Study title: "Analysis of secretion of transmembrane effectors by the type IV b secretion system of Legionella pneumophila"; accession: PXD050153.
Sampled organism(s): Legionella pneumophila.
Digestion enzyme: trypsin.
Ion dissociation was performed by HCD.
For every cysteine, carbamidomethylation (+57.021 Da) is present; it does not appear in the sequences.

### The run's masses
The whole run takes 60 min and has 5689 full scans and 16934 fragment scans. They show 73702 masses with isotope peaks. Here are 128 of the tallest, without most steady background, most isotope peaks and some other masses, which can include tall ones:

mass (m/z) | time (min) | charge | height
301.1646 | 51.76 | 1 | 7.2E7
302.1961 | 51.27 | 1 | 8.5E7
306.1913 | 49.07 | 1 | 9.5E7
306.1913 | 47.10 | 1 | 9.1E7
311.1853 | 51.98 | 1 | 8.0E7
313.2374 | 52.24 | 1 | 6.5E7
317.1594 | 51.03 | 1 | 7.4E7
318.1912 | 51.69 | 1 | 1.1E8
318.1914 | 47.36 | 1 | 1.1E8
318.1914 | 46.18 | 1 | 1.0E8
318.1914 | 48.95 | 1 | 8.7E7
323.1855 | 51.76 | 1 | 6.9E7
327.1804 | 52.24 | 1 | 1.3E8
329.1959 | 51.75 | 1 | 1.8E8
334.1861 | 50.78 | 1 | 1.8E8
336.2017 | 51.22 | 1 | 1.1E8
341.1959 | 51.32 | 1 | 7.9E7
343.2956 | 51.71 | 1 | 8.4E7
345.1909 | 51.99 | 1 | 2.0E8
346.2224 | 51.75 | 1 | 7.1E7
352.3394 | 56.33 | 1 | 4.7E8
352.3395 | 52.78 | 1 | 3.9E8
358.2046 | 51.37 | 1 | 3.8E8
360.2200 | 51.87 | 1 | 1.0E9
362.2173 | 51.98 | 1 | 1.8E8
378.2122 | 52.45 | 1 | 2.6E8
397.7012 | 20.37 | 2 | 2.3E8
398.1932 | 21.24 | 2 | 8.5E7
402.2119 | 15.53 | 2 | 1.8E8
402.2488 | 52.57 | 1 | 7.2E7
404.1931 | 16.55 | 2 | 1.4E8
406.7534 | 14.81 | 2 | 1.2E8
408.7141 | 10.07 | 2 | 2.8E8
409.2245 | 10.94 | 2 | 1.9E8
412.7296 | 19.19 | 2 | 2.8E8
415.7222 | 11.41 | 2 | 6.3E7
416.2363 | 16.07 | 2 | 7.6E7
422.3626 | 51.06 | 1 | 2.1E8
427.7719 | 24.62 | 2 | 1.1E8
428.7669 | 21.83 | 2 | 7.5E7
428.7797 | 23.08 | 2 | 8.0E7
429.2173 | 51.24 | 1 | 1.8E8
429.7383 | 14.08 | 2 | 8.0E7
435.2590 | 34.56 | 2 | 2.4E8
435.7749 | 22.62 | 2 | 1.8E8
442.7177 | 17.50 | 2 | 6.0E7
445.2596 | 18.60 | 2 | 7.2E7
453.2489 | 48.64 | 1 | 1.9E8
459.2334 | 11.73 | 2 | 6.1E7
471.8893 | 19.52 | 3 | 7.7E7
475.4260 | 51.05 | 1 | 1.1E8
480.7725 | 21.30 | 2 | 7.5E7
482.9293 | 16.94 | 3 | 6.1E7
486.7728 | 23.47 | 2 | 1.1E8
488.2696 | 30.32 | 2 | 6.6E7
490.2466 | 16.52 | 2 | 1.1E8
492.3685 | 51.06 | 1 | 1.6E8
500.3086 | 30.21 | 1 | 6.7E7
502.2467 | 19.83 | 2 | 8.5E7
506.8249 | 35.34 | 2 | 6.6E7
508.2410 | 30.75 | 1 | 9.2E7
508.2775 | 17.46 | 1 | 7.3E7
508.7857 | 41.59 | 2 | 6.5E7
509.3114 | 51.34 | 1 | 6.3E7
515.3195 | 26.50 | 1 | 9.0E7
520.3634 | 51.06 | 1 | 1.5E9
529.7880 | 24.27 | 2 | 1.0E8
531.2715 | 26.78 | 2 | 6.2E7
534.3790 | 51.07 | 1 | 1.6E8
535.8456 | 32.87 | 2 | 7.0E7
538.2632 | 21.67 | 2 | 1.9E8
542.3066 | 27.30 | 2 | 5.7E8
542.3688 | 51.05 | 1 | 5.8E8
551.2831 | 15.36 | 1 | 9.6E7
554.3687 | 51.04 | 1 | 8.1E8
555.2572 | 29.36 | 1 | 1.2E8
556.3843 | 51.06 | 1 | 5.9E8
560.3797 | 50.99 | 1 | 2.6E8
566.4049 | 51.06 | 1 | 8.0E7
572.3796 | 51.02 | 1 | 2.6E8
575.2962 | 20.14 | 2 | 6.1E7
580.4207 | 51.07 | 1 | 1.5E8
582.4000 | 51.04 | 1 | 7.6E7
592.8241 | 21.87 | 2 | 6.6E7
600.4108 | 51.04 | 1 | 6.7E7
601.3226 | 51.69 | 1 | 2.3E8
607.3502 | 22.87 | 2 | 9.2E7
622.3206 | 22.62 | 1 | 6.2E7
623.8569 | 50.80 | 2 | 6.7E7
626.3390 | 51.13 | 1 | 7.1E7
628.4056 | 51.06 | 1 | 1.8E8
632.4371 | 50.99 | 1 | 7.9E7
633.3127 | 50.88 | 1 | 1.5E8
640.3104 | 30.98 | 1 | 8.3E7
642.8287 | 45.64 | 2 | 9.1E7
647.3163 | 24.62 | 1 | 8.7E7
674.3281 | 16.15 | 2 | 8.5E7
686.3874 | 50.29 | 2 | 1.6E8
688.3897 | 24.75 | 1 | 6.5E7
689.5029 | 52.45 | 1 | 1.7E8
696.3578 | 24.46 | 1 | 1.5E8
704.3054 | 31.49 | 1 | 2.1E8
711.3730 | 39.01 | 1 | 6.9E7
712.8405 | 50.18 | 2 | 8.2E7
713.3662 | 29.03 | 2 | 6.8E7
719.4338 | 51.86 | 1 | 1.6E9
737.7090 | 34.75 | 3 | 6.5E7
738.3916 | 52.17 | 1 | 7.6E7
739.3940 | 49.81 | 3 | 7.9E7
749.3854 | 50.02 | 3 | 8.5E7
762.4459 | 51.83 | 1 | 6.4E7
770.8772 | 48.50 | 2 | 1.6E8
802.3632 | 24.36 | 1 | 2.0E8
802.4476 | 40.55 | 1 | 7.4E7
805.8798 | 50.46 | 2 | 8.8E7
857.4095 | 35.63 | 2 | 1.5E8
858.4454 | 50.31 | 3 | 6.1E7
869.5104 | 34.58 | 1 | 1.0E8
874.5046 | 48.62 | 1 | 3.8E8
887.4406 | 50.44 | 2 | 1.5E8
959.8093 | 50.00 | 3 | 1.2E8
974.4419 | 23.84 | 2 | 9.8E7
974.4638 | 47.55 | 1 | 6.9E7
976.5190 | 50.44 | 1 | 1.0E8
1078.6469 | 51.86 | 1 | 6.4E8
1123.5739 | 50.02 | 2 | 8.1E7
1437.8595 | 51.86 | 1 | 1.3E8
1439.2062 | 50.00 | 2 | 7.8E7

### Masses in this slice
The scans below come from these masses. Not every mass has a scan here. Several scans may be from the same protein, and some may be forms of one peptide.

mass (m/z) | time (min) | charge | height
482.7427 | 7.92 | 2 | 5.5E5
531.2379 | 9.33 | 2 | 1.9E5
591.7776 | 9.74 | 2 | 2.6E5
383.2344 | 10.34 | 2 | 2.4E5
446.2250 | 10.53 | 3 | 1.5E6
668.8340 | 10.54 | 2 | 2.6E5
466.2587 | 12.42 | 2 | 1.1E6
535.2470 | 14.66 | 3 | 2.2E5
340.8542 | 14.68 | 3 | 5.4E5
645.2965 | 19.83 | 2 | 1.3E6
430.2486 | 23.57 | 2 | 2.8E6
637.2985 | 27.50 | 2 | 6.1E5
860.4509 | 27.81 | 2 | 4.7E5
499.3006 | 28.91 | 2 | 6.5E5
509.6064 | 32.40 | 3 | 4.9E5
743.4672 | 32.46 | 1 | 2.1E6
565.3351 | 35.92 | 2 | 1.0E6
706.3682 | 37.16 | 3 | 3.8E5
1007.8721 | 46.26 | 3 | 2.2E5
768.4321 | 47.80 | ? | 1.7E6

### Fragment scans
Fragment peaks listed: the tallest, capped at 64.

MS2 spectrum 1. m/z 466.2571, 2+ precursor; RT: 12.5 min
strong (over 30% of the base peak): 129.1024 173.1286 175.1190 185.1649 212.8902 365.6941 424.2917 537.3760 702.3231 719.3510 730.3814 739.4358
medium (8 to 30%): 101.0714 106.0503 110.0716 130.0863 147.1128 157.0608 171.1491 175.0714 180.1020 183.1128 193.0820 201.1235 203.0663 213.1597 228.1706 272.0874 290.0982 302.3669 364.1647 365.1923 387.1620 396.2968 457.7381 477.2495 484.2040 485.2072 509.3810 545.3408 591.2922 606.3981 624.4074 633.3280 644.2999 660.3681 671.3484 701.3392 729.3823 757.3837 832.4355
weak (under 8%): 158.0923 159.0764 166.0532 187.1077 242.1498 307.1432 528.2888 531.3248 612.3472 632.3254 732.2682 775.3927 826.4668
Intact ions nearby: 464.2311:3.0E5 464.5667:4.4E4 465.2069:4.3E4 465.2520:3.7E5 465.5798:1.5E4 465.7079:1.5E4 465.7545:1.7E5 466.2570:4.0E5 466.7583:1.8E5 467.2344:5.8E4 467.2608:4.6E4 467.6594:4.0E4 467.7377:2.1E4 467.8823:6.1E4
Top hit: VIQNIGCK
Probability correct: 0.99
Explained peaks: 101.0714: Imm-Q, 129.1024: y1-H2O, 130.0863: y1-NH3, 147.1128: y1, 185.1649: a2, 213.1597: b2, 307.1432: y2, 364.1647: y3, 457.7381: precursor-NH3++, 477.2495: y4, 591.2922: y5, 702.3231: y6-NH3, 719.3510: y6, 832.4355: y7

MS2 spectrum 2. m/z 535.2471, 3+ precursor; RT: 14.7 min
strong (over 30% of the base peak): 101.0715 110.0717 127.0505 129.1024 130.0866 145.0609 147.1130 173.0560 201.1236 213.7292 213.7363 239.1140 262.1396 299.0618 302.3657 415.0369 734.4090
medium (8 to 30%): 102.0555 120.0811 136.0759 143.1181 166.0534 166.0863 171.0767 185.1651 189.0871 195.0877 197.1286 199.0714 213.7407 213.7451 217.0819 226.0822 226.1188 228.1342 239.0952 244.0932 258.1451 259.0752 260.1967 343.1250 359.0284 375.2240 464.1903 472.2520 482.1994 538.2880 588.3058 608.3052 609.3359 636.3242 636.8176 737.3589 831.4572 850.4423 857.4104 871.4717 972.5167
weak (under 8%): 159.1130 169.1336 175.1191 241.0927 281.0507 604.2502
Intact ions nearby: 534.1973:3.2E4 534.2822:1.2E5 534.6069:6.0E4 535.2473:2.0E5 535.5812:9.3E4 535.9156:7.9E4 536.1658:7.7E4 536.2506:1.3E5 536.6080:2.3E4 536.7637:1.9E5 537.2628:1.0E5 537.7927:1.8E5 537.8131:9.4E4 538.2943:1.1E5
Top hit: GDSENETHPVYIDK
Probability correct: 0.99
Explained peaks: 102.0555: Imm-E, 110.0717: Imm-H, 129.1024: y1-H2O, 130.0866: y1-NH3, 136.0759: Imm-Y, 145.0609: a2, 147.1130: y1, 173.0560: b2, 262.1396: y2, 375.2240: y3, 482.1994: int NETH, 538.2880: y4, 588.3058: int PVYID, 608.3052: y10++, 734.4090: y6, 871.4717: y7, 972.5167: y8

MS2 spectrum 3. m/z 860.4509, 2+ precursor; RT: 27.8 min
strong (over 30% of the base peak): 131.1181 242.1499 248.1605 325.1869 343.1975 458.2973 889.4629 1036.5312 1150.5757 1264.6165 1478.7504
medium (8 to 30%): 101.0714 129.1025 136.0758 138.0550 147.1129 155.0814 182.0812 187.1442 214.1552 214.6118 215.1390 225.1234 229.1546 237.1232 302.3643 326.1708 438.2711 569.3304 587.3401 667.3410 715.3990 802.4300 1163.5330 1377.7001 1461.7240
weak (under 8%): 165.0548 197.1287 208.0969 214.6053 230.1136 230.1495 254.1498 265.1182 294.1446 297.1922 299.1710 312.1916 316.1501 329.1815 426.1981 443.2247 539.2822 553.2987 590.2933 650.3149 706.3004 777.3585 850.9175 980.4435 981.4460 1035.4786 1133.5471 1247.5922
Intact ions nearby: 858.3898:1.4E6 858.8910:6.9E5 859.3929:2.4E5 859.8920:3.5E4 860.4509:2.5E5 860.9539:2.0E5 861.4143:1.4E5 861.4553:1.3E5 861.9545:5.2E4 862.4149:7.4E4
Top hit: LQTLNNFSSQEPITK
Probability correct: 0.99
Explained peaks: 101.0714: Imm-Q, 129.1025: y1-H2O, 147.1129: y1, 187.1442: int TL-CO, 197.1287: int TL-H2O, 214.1552: a2, 215.1390: int TL, 225.1234: b2-NH3, 230.1136: int QT, 230.1495: y2-H2O, 242.1499: b2, 248.1605: y2, 312.1916: int PIT, 325.1869: b3-H2O, 326.1708: b3-NH3, 329.1815: int TLN, 343.1975: b3, 438.2711: b4-H2O, 443.2247: int TLNN, 458.2973: y4, 553.2987: b5-NH3, 569.3304: y5-H2O, 587.3401: y5, 667.3410: b6-NH3, 715.3990: y6, 802.4300: y7, 889.4629: y8, 1036.5312: y9, 1150.5757: y10, 1247.5922: y11-NH3, 1264.6165: y11, 1377.7001: y12, 1461.7240: y13-NH3, 1478.7504: y13

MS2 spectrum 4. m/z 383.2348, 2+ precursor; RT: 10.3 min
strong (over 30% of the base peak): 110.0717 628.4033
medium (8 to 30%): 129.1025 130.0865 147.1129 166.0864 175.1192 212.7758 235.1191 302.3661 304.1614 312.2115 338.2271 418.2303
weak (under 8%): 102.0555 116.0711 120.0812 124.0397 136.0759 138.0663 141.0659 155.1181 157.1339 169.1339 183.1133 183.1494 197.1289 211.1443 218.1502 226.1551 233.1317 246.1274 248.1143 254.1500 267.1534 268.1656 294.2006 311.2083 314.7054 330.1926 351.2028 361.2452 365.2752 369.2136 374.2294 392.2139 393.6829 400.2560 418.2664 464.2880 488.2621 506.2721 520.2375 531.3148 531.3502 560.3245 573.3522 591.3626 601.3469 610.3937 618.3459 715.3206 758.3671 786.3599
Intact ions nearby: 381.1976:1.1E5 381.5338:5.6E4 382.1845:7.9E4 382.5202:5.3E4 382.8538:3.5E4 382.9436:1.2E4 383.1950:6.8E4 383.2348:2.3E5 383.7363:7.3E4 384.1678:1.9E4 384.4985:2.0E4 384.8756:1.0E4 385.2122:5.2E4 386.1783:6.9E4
Top hit: HPLGTIK
Probability correct: 0.99
Explained peaks: 110.0717: Imm-H, 129.1025: y1-H2O, 130.0865: y1-NH3, 147.1129: y1, 183.1494: int PL-CO, 211.1443: int PL, 235.1191: b2, 268.1656: int PLG, 314.7054: y6++, 330.1926: b3-H2O, 361.2452: y3, 369.2136: int PLGT, 374.2294: precursor-H2O++, 400.2560: y4-H2O, 418.2664: y4, 488.2621: b5-H2O, 506.2721: b5, 531.3502: y5, 601.3469: b6-H2O, 610.3937: y6-H2O, 628.4033: y6

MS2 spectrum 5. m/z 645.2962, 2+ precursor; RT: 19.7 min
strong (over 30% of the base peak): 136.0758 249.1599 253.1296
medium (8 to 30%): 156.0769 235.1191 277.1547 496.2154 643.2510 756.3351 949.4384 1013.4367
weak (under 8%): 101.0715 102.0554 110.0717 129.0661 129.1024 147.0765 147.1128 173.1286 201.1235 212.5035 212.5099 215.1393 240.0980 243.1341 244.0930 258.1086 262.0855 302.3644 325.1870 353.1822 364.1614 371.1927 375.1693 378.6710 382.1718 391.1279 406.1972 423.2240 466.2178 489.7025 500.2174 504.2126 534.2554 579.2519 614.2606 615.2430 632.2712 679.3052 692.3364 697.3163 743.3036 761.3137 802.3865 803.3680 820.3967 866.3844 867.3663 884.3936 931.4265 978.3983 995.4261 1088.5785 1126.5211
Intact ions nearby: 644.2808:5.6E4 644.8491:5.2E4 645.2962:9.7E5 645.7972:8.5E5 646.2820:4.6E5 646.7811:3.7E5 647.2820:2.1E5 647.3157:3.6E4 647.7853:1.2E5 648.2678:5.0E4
Top hit: YIEQLM(ox)NEPH
Probability correct: 0.99
Explained peaks: 101.0715: Imm-Q, 102.0554: Imm-E, 110.0717: Imm-H, 136.0758: Imm-Y, 156.0769: y1, 215.1393: int IE-CO, 235.1191: y2-H2O, 240.0980: int EQ-H2O, 243.1341: int IE, 244.0930: int NE, 249.1599: a2, 253.1296: y2, 258.1086: int EQ, 262.0855: int M(ox)N, 277.1547: b2, 353.1822: int IEQ-H2O, 364.1614: y3-H2O, 371.1927: int IEQ, 375.1693: int LM(ox)N, 378.6710: y6++, 382.1718: y3, 391.1279: int M(ox)NE, 406.1972: b3, 496.2154: y4, 504.2126: int LM(ox)NE, 534.2554: b4, 579.2519: y5-CH4SO, 643.2510: y5, 692.3364: y6-CH4SO, 756.3351: y6, 820.3967: y7-CH4SO, 866.3844: y7-H2O, 867.3663: y7-NH3, 884.3936: y7, 949.4384: y8-CH4SO, 995.4261: y8-H2O, 1013.4367: y8, 1126.5211: y9

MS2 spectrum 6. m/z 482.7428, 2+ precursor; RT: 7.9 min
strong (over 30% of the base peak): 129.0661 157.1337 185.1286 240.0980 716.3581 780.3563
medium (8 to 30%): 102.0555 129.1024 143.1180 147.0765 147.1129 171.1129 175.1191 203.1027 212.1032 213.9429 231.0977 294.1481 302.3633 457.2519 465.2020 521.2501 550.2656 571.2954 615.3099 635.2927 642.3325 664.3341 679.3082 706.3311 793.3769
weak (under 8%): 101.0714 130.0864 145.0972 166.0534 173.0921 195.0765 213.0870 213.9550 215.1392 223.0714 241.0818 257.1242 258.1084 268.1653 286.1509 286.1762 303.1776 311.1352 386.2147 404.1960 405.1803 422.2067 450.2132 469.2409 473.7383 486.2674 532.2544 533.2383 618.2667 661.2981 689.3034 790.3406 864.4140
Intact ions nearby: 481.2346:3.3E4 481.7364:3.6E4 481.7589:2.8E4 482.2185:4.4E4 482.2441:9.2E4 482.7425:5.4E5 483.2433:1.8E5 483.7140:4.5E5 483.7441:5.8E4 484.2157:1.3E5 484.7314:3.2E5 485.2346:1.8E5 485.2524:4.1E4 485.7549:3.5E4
Top hit: ALTEQQM(ox)K
Probability correct: 0.99
Explained peaks: 101.0714: Imm-Q, 102.0555: Imm-E, 129.1024: y1-H2O, 130.0864: y1-NH3, 147.1129: y1, 157.1337: a2, 185.1286: b2, 268.1653: b3-H2O, 286.1762: b3, 294.1481: y2, 404.1960: y3-H2O, 405.1803: y3-NH3, 422.2067: y3, 473.7383: precursor-H2O++, 486.2674: y4-CH4SO, 532.2544: y4-H2O, 533.2383: y4-NH3, 550.2656: y4, 615.3099: y5-CH4SO, 661.2981: y5-H2O, 679.3082: y5, 716.3581: y6-CH4SO, 780.3563: y6

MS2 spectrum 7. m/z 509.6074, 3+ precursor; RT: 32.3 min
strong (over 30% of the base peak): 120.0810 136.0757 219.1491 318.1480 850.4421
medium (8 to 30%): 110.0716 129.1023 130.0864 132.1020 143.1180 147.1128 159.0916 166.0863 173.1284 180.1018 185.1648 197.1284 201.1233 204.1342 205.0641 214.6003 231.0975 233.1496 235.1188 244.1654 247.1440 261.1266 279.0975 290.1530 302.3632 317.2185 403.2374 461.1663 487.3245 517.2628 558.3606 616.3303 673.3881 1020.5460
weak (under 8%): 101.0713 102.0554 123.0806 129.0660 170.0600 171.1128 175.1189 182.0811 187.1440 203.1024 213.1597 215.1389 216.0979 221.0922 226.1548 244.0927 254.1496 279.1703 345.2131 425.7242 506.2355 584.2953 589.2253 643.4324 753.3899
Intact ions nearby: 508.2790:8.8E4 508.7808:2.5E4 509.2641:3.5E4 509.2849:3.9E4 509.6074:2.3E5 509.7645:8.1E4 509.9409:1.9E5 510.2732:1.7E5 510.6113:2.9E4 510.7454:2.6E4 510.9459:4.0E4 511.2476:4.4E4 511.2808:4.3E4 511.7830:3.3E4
Top hit: FVIM(ox)GIPHVGDTPK
Probability correct: 0.99
Explained peaks: 110.0716: Imm-H, 120.0810: Imm-F, 129.1023: y1-H2O, 130.0864: y1-NH3, 147.1128: y1, 219.1491: a2, 226.1548: y2-H2O, 244.1654: y2, 247.1440: b2, 318.1480: int IM(ox)G, 345.2131: y3, 425.7242: y8++, 506.2355: int PHVGD, 517.2628: y5, 584.2953: y11++, 616.3303: y6, 753.3899: y7, 850.4421: y8, 1020.5460: y10

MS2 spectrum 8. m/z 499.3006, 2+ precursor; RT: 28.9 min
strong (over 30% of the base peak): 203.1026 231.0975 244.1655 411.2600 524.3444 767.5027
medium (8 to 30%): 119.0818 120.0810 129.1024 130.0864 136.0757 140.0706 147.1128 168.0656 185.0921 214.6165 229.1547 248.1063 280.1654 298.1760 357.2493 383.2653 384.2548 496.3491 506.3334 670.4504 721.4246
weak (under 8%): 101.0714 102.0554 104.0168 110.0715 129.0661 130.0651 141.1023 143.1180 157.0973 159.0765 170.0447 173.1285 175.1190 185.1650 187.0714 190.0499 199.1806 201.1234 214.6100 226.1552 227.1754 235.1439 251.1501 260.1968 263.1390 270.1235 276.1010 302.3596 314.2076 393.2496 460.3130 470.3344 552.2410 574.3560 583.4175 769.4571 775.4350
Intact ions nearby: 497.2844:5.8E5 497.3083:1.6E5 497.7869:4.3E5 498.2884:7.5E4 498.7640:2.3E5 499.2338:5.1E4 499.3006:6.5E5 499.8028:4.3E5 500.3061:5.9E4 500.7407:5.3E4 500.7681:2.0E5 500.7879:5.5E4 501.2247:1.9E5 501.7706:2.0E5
Top hit: TEPSILIPK
Probability correct: 0.99
Explained peaks: 102.0554: Imm-E, 129.1024: y1-H2O, 130.0864: y1-NH3, 147.1128: y1, 203.1026: a2, 226.1552: y2-H2O, 231.0975: b2, 244.1655: y2, 280.1654: int PSI-H2O, 298.1760: int PSI, 314.2076: int SIL, 357.2493: y3, 384.2548: y7++, 411.2600: int PSIL, 470.3344: y4, 524.3444: int PSILI, 583.4175: y5, 670.4504: y6, 767.5027: y7

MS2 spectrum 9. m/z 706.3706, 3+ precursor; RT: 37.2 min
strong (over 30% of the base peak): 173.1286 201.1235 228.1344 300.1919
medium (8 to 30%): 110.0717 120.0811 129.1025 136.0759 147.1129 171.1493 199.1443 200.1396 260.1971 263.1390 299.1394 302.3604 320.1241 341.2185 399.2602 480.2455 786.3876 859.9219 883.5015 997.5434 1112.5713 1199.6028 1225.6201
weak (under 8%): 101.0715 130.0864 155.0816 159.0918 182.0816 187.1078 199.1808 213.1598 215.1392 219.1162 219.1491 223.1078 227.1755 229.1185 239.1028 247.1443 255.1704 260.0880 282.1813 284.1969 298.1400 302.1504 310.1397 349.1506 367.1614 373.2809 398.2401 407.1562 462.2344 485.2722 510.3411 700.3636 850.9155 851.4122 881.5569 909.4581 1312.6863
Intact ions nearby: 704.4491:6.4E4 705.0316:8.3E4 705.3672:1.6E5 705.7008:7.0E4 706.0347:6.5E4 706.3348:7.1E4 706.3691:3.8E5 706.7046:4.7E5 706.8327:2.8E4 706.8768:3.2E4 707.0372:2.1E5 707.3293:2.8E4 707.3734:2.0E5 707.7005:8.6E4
Top hit: SIVVFGDSLSDNGNTTHLLK
Probability correct: 0.99
Explained peaks: 110.0717: Imm-H, 120.0811: Imm-F, 129.1025: y1-H2O, 130.0864: y1-NH3, 147.1129: y1, 171.1493: int VV-CO, 173.1286: a2, 199.1443: int VV, 199.1808: int LL-CO, 201.1235: b2, 213.1598: int IV, 219.1491: int VF-CO, 227.1755: int LL, 247.1443: int VF, 260.0880: int GDS, 260.1971: y2, 282.1813: b3-H2O, 300.1919: b3, 320.1241: int FGD, 373.2809: y3, 399.2602: b4, 407.1562: int FGDS, 510.3411: y4, 700.3636: y13++, 786.3876: y15++, 850.9155: y16-H2O++, 851.4122: y16-NH3++, 859.9219: y16++, 883.5015: y8, 909.4581: y17++, 997.5434: y9, 1112.5713: y10, 1199.6028: y11, 1312.6863: y12

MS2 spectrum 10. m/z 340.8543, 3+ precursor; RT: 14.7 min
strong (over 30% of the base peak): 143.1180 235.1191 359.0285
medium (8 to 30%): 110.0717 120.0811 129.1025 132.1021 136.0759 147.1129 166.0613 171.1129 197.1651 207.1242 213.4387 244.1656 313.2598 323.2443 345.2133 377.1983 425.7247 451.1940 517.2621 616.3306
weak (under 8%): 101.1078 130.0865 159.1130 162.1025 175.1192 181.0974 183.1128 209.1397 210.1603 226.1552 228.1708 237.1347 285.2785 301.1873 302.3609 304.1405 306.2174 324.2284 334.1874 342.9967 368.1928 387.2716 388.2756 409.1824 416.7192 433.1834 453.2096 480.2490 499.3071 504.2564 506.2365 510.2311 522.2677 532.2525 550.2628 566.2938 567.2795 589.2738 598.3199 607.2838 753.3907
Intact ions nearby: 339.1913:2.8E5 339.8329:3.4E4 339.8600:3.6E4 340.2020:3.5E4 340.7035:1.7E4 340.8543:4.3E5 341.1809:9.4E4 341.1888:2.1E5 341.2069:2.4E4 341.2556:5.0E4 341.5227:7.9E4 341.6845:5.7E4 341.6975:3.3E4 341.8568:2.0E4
Against scan 7, this peptide measures about 506.26 Da lighter. The peaks in common include that scan's y1, y2, y3, y5, y6, y7 and y8++.
Top hit: GIPHVGDTPK
Probability correct: 0.99
Explained peaks: 101.1078: Imm-K, 110.0717: Imm-H, 129.1025: y1-H2O, 130.0865: y1-NH3, 143.1180: a2, 147.1129: y1, 171.1129: b2, 226.1552: y2-H2O, 244.1656: y2, 334.1874: int PHV, 345.2133: y3, 368.1928: y7-H2O++, 377.1983: y7++, 409.1824: int HVGD, 416.7192: y8-H2O++, 425.7247: y8++, 506.2365: int PHVGD, 517.2621: y5, 598.3199: y6-H2O, 607.2838: int PHVGDT, 616.3306: y6, 753.3907: y7

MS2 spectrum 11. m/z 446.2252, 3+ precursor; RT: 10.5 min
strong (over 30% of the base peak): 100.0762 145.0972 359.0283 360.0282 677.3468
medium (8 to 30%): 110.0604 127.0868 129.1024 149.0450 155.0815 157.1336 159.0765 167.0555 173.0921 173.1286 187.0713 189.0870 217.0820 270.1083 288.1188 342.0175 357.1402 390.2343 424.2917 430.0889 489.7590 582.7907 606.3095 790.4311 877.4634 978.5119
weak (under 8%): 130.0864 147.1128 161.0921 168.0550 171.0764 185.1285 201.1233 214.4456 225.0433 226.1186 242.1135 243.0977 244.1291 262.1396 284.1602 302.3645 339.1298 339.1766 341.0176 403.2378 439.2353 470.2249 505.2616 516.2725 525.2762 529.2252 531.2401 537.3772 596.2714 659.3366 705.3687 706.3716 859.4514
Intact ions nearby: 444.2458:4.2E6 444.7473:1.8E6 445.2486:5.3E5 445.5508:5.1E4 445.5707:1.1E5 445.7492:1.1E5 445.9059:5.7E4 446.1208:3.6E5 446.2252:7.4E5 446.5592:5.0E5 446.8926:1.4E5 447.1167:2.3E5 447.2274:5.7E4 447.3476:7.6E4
Top hit: ATDATSLATDKDK
Probability correct: 0.99
Explained peaks: 129.1024: y1-H2O, 130.0864: y1-NH3, 145.0972: a2, 147.1128: y1, 155.0815: b2-H2O, 157.1336: int LA-CO, 159.0765: int DA-CO, 161.0921: int TS-CO, 171.0764: int TS-H2O, 173.0921: b2, 173.1286: int SL-CO, 185.1285: int LA, 187.0713: int DA, 189.0870: int TS, 201.1233: int SL, 217.0820: int TD, 244.1291: y2-H2O, 262.1396: y2, 270.1083: b3-H2O, 288.1188: b3, 339.1766: y6++, 390.2343: y3, 439.2353: y8++, 489.7590: y9++, 505.2616: y4, 516.2725: y10-H2O++, 525.2762: y10++, 529.2252: b6-H2O, 582.7907: y11++, 606.3095: y5, 659.3366: y6-H2O, 677.3468: y6, 790.4311: y7, 859.4514: y8-H2O, 877.4634: y8, 978.5119: y9

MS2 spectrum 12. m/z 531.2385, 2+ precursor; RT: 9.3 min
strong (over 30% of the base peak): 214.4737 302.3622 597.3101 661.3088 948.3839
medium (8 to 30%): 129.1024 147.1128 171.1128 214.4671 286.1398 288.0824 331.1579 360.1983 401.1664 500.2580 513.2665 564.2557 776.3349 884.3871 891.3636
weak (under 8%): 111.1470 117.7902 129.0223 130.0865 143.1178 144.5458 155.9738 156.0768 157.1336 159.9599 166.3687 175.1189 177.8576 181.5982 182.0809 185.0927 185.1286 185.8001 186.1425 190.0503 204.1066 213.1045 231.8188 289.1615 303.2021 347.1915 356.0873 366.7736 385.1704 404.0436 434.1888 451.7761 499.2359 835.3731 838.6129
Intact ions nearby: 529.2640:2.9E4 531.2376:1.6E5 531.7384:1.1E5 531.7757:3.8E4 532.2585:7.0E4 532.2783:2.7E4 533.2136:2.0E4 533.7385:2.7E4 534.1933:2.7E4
Top hit: IGDDPGM(ox)AGGR
Probability correct: 0.99
Explained peaks: 143.1178: a2, 171.1128: b2, 175.1189: y1, 286.1398: b3, 288.0824: int GDD, 289.1615: y3, 331.1579: y7++, 360.1983: y4, 401.1664: b4, 499.2359: precursor-CH4SO++, 500.2580: y6-CH4SO, 564.2557: y6, 597.3101: y7-CH4SO, 661.3088: y7, 776.3349: y8, 884.3871: y10-CH4SO, 891.3636: y9, 948.3839: y10

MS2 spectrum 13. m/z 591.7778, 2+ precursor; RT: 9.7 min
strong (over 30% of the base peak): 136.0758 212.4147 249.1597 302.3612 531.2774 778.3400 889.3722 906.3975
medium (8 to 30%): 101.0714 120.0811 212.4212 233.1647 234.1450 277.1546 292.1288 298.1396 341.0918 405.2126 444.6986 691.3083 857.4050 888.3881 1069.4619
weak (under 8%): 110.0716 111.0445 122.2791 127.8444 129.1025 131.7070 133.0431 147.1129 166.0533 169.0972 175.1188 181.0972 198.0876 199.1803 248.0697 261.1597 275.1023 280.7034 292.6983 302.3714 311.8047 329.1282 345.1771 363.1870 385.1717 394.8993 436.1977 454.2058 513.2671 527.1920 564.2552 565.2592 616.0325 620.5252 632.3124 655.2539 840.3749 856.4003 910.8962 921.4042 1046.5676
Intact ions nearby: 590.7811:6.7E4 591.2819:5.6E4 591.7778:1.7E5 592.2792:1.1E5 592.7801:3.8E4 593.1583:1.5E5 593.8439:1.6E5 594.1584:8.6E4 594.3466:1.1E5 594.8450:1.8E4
Top hit: IYQSCPAESK
Probability correct: 0.99
Explained peaks: 101.0714: Imm-Q, 129.1025: y1-H2O, 133.0431: Imm-C(cam), 136.0758: Imm-Y, 147.1129: y1, 169.0972: int PA, 234.1450: y2, 248.0697: int SC, 249.1597: a2, 277.1546: b2, 292.1288: int YQ, 298.1396: int PAE, 329.1282: int CPA, 345.1771: y3-H2O, 363.1870: y3, 385.1717: int PAES, 405.2126: b3, 444.6986: y8-H2O++, 513.2671: y5-H2O, 531.2774: y5, 691.3083: y6, 778.3400: y7, 888.3881: y8-H2O, 889.3722: y8-NH3, 906.3975: y8, 1069.4619: y9

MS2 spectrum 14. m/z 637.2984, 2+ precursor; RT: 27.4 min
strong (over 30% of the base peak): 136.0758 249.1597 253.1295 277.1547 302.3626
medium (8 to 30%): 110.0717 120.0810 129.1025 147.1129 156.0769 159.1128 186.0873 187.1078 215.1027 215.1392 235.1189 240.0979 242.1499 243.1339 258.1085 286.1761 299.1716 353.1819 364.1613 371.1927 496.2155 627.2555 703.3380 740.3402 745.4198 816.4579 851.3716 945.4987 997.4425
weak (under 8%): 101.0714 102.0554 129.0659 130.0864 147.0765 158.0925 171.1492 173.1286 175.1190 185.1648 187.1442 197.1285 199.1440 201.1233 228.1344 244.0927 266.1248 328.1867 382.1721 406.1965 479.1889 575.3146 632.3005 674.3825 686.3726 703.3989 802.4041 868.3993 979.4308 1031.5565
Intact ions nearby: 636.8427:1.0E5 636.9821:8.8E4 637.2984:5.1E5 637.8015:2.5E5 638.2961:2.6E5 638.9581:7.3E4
Against scan 5, the neutral mass is about 16.00 Da lighter. Recurring here: that scan's b2, b3, y1, y2, y3 and y4. Shifted by that mass: scan 5's y5 to 627.2555, y6 to 740.3402, y7 to 868.3993, y8 to 997.4425.
Top hit: YIEQLMNEPH
Probability correct: 0.99
Explained peaks: 101.0714: Imm-Q, 102.0554: Imm-E, 110.0717: Imm-H, 136.0758: Imm-Y, 156.0769: y1, 215.1392: int IE-CO, 235.1189: y2-H2O, 240.0979: int EQ-H2O, 242.1499: int QL, 243.1339: int IE, 244.0927: int NE, 249.1597: a2, 253.1295: y2, 258.1085: int EQ, 277.1547: b2, 353.1819: int IEQ-H2O, 364.1613: y3-H2O, 371.1927: int IEQ, 382.1721: y3, 406.1965: b3, 479.1889: y4-NH3, 496.2155: y4, 627.2555: y5, 740.3402: y6, 851.3716: y7-NH3, 868.3993: y7, 979.4308: y8-H2O, 997.4425: y8

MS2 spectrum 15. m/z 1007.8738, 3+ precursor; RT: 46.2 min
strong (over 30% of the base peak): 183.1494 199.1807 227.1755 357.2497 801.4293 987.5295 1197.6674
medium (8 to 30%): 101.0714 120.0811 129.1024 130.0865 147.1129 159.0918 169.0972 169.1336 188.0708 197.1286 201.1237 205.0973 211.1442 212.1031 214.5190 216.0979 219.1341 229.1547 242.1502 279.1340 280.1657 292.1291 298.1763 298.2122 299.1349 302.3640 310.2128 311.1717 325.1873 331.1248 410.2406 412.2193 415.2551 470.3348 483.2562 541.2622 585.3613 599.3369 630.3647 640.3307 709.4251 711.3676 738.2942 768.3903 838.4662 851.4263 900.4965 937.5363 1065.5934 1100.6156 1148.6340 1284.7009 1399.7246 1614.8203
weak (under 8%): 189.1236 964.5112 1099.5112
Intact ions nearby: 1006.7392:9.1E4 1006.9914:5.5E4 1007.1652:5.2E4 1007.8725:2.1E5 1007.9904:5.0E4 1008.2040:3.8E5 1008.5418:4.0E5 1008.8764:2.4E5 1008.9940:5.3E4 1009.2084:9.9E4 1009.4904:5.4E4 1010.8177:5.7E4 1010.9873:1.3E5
Top hit: not identified

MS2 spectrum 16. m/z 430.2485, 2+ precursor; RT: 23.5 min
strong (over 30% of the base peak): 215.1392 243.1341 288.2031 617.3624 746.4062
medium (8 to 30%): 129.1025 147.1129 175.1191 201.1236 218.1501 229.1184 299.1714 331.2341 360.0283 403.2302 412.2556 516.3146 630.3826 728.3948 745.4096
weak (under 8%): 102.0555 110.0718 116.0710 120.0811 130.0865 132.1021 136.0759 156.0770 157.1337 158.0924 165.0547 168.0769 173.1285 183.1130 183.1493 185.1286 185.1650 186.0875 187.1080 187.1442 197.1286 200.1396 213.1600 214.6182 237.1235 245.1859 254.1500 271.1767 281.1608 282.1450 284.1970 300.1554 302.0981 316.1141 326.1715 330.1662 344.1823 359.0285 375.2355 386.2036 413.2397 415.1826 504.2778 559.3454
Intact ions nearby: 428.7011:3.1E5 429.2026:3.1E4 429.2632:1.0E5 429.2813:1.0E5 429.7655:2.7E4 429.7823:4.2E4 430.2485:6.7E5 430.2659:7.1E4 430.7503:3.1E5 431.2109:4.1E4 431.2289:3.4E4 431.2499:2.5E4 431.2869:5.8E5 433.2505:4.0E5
Top hit: IETIDIR
Probability correct: 0.99
Explained peaks: 102.0555: Imm-E, 158.0924: y1-NH3, 175.1191: y1, 201.1236: int ID-CO, 215.1392: a2, 229.1184: int ID, 243.1341: b2, 271.1767: y2-NH3, 288.2031: y2, 326.1715: b3-H2O, 330.1662: int TID, 344.1823: b3, 386.2036: y3-NH3, 403.2302: y3, 516.3146: y4, 617.3624: y5, 728.3948: y6-H2O, 746.4062: y6

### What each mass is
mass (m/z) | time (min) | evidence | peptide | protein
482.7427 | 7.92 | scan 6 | ALTEQQM(ox)K | mip
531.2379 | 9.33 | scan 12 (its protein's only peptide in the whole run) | IGDDPGM(ox)AGGR | ravX (rests on one peptide)
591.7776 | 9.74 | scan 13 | IYQSCPAESK | Uncharacterized protein (A0A133WXA4)
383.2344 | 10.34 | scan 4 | HPLGTIK | SGNH/GDSL hydrolase family protein (A0AAN5SZZ7)
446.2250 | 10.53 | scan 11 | ATDATSLATDKDK | mip
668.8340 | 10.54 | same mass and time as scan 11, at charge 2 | ATDATSLATDKDK | mip
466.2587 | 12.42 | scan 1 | VIQNIGCK | Uncharacterized protein (A0A133WXA4)
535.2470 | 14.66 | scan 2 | GDSENETHPVYIDK | Uncharacterized protein (A0A133WXA4)
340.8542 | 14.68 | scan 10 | GIPHVGDTPK | SGNH/GDSL hydrolase family protein (A0AAN5SZZ7)
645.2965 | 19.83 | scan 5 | YIEQLM(ox)NEPH | PH domain-containing protein (A0A131N0I9)
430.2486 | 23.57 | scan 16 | IETIDIR | PH domain-containing protein (A0A131N0I9)
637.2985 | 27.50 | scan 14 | YIEQLMNEPH | PH domain-containing protein (A0A131N0I9)
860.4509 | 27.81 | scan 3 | LQTLNNFSSQEPITK | Uncharacterized protein (A0A133WXA4)
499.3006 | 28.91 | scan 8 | TEPSILIPK | Uncharacterized protein (A0A133WXA4)
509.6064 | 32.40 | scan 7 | FVIM(ox)GIPHVGDTPK | SGNH/GDSL hydrolase family protein (A0AAN5SZZ7)
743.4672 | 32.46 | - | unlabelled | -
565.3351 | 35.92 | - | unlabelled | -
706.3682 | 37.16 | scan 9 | SIVVFGDSLSDNGNTTHLLK | SGNH/GDSL hydrolase family protein (A0AAN5SZZ7)
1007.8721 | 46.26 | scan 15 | unlabelled | -
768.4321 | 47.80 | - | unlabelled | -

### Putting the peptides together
- Scans 1, 2, 3, 8 and 13: 5 peptides of Uncharacterized protein (C3928_10510, A0A133WXA4). These scans cover residues 66-80, 105-118, 154-161, 190-199 and 308-316 of its 435 residues.
- Scans 4, 7, 9 and 10: 4 peptides of SGNH/GDSL hydrolase family protein (JBJ86_04115, A0AAN5SZZ7). These scans cover residues 30-49, 177-183 and 265-278 of its 433 residues.
- Scans 5, 14 and 16: 2 peptides of PH domain-containing protein (JBJ86_00490, A0A131N0I9). These scans cover residues 94-100 and 137-146 of its 146 residues.
- Scans 6 and 11: 2 peptides of Outer membrane protein MIP (mip, Q70YI1). These scans cover residues 21-33 and 72-79 of its 233 residues.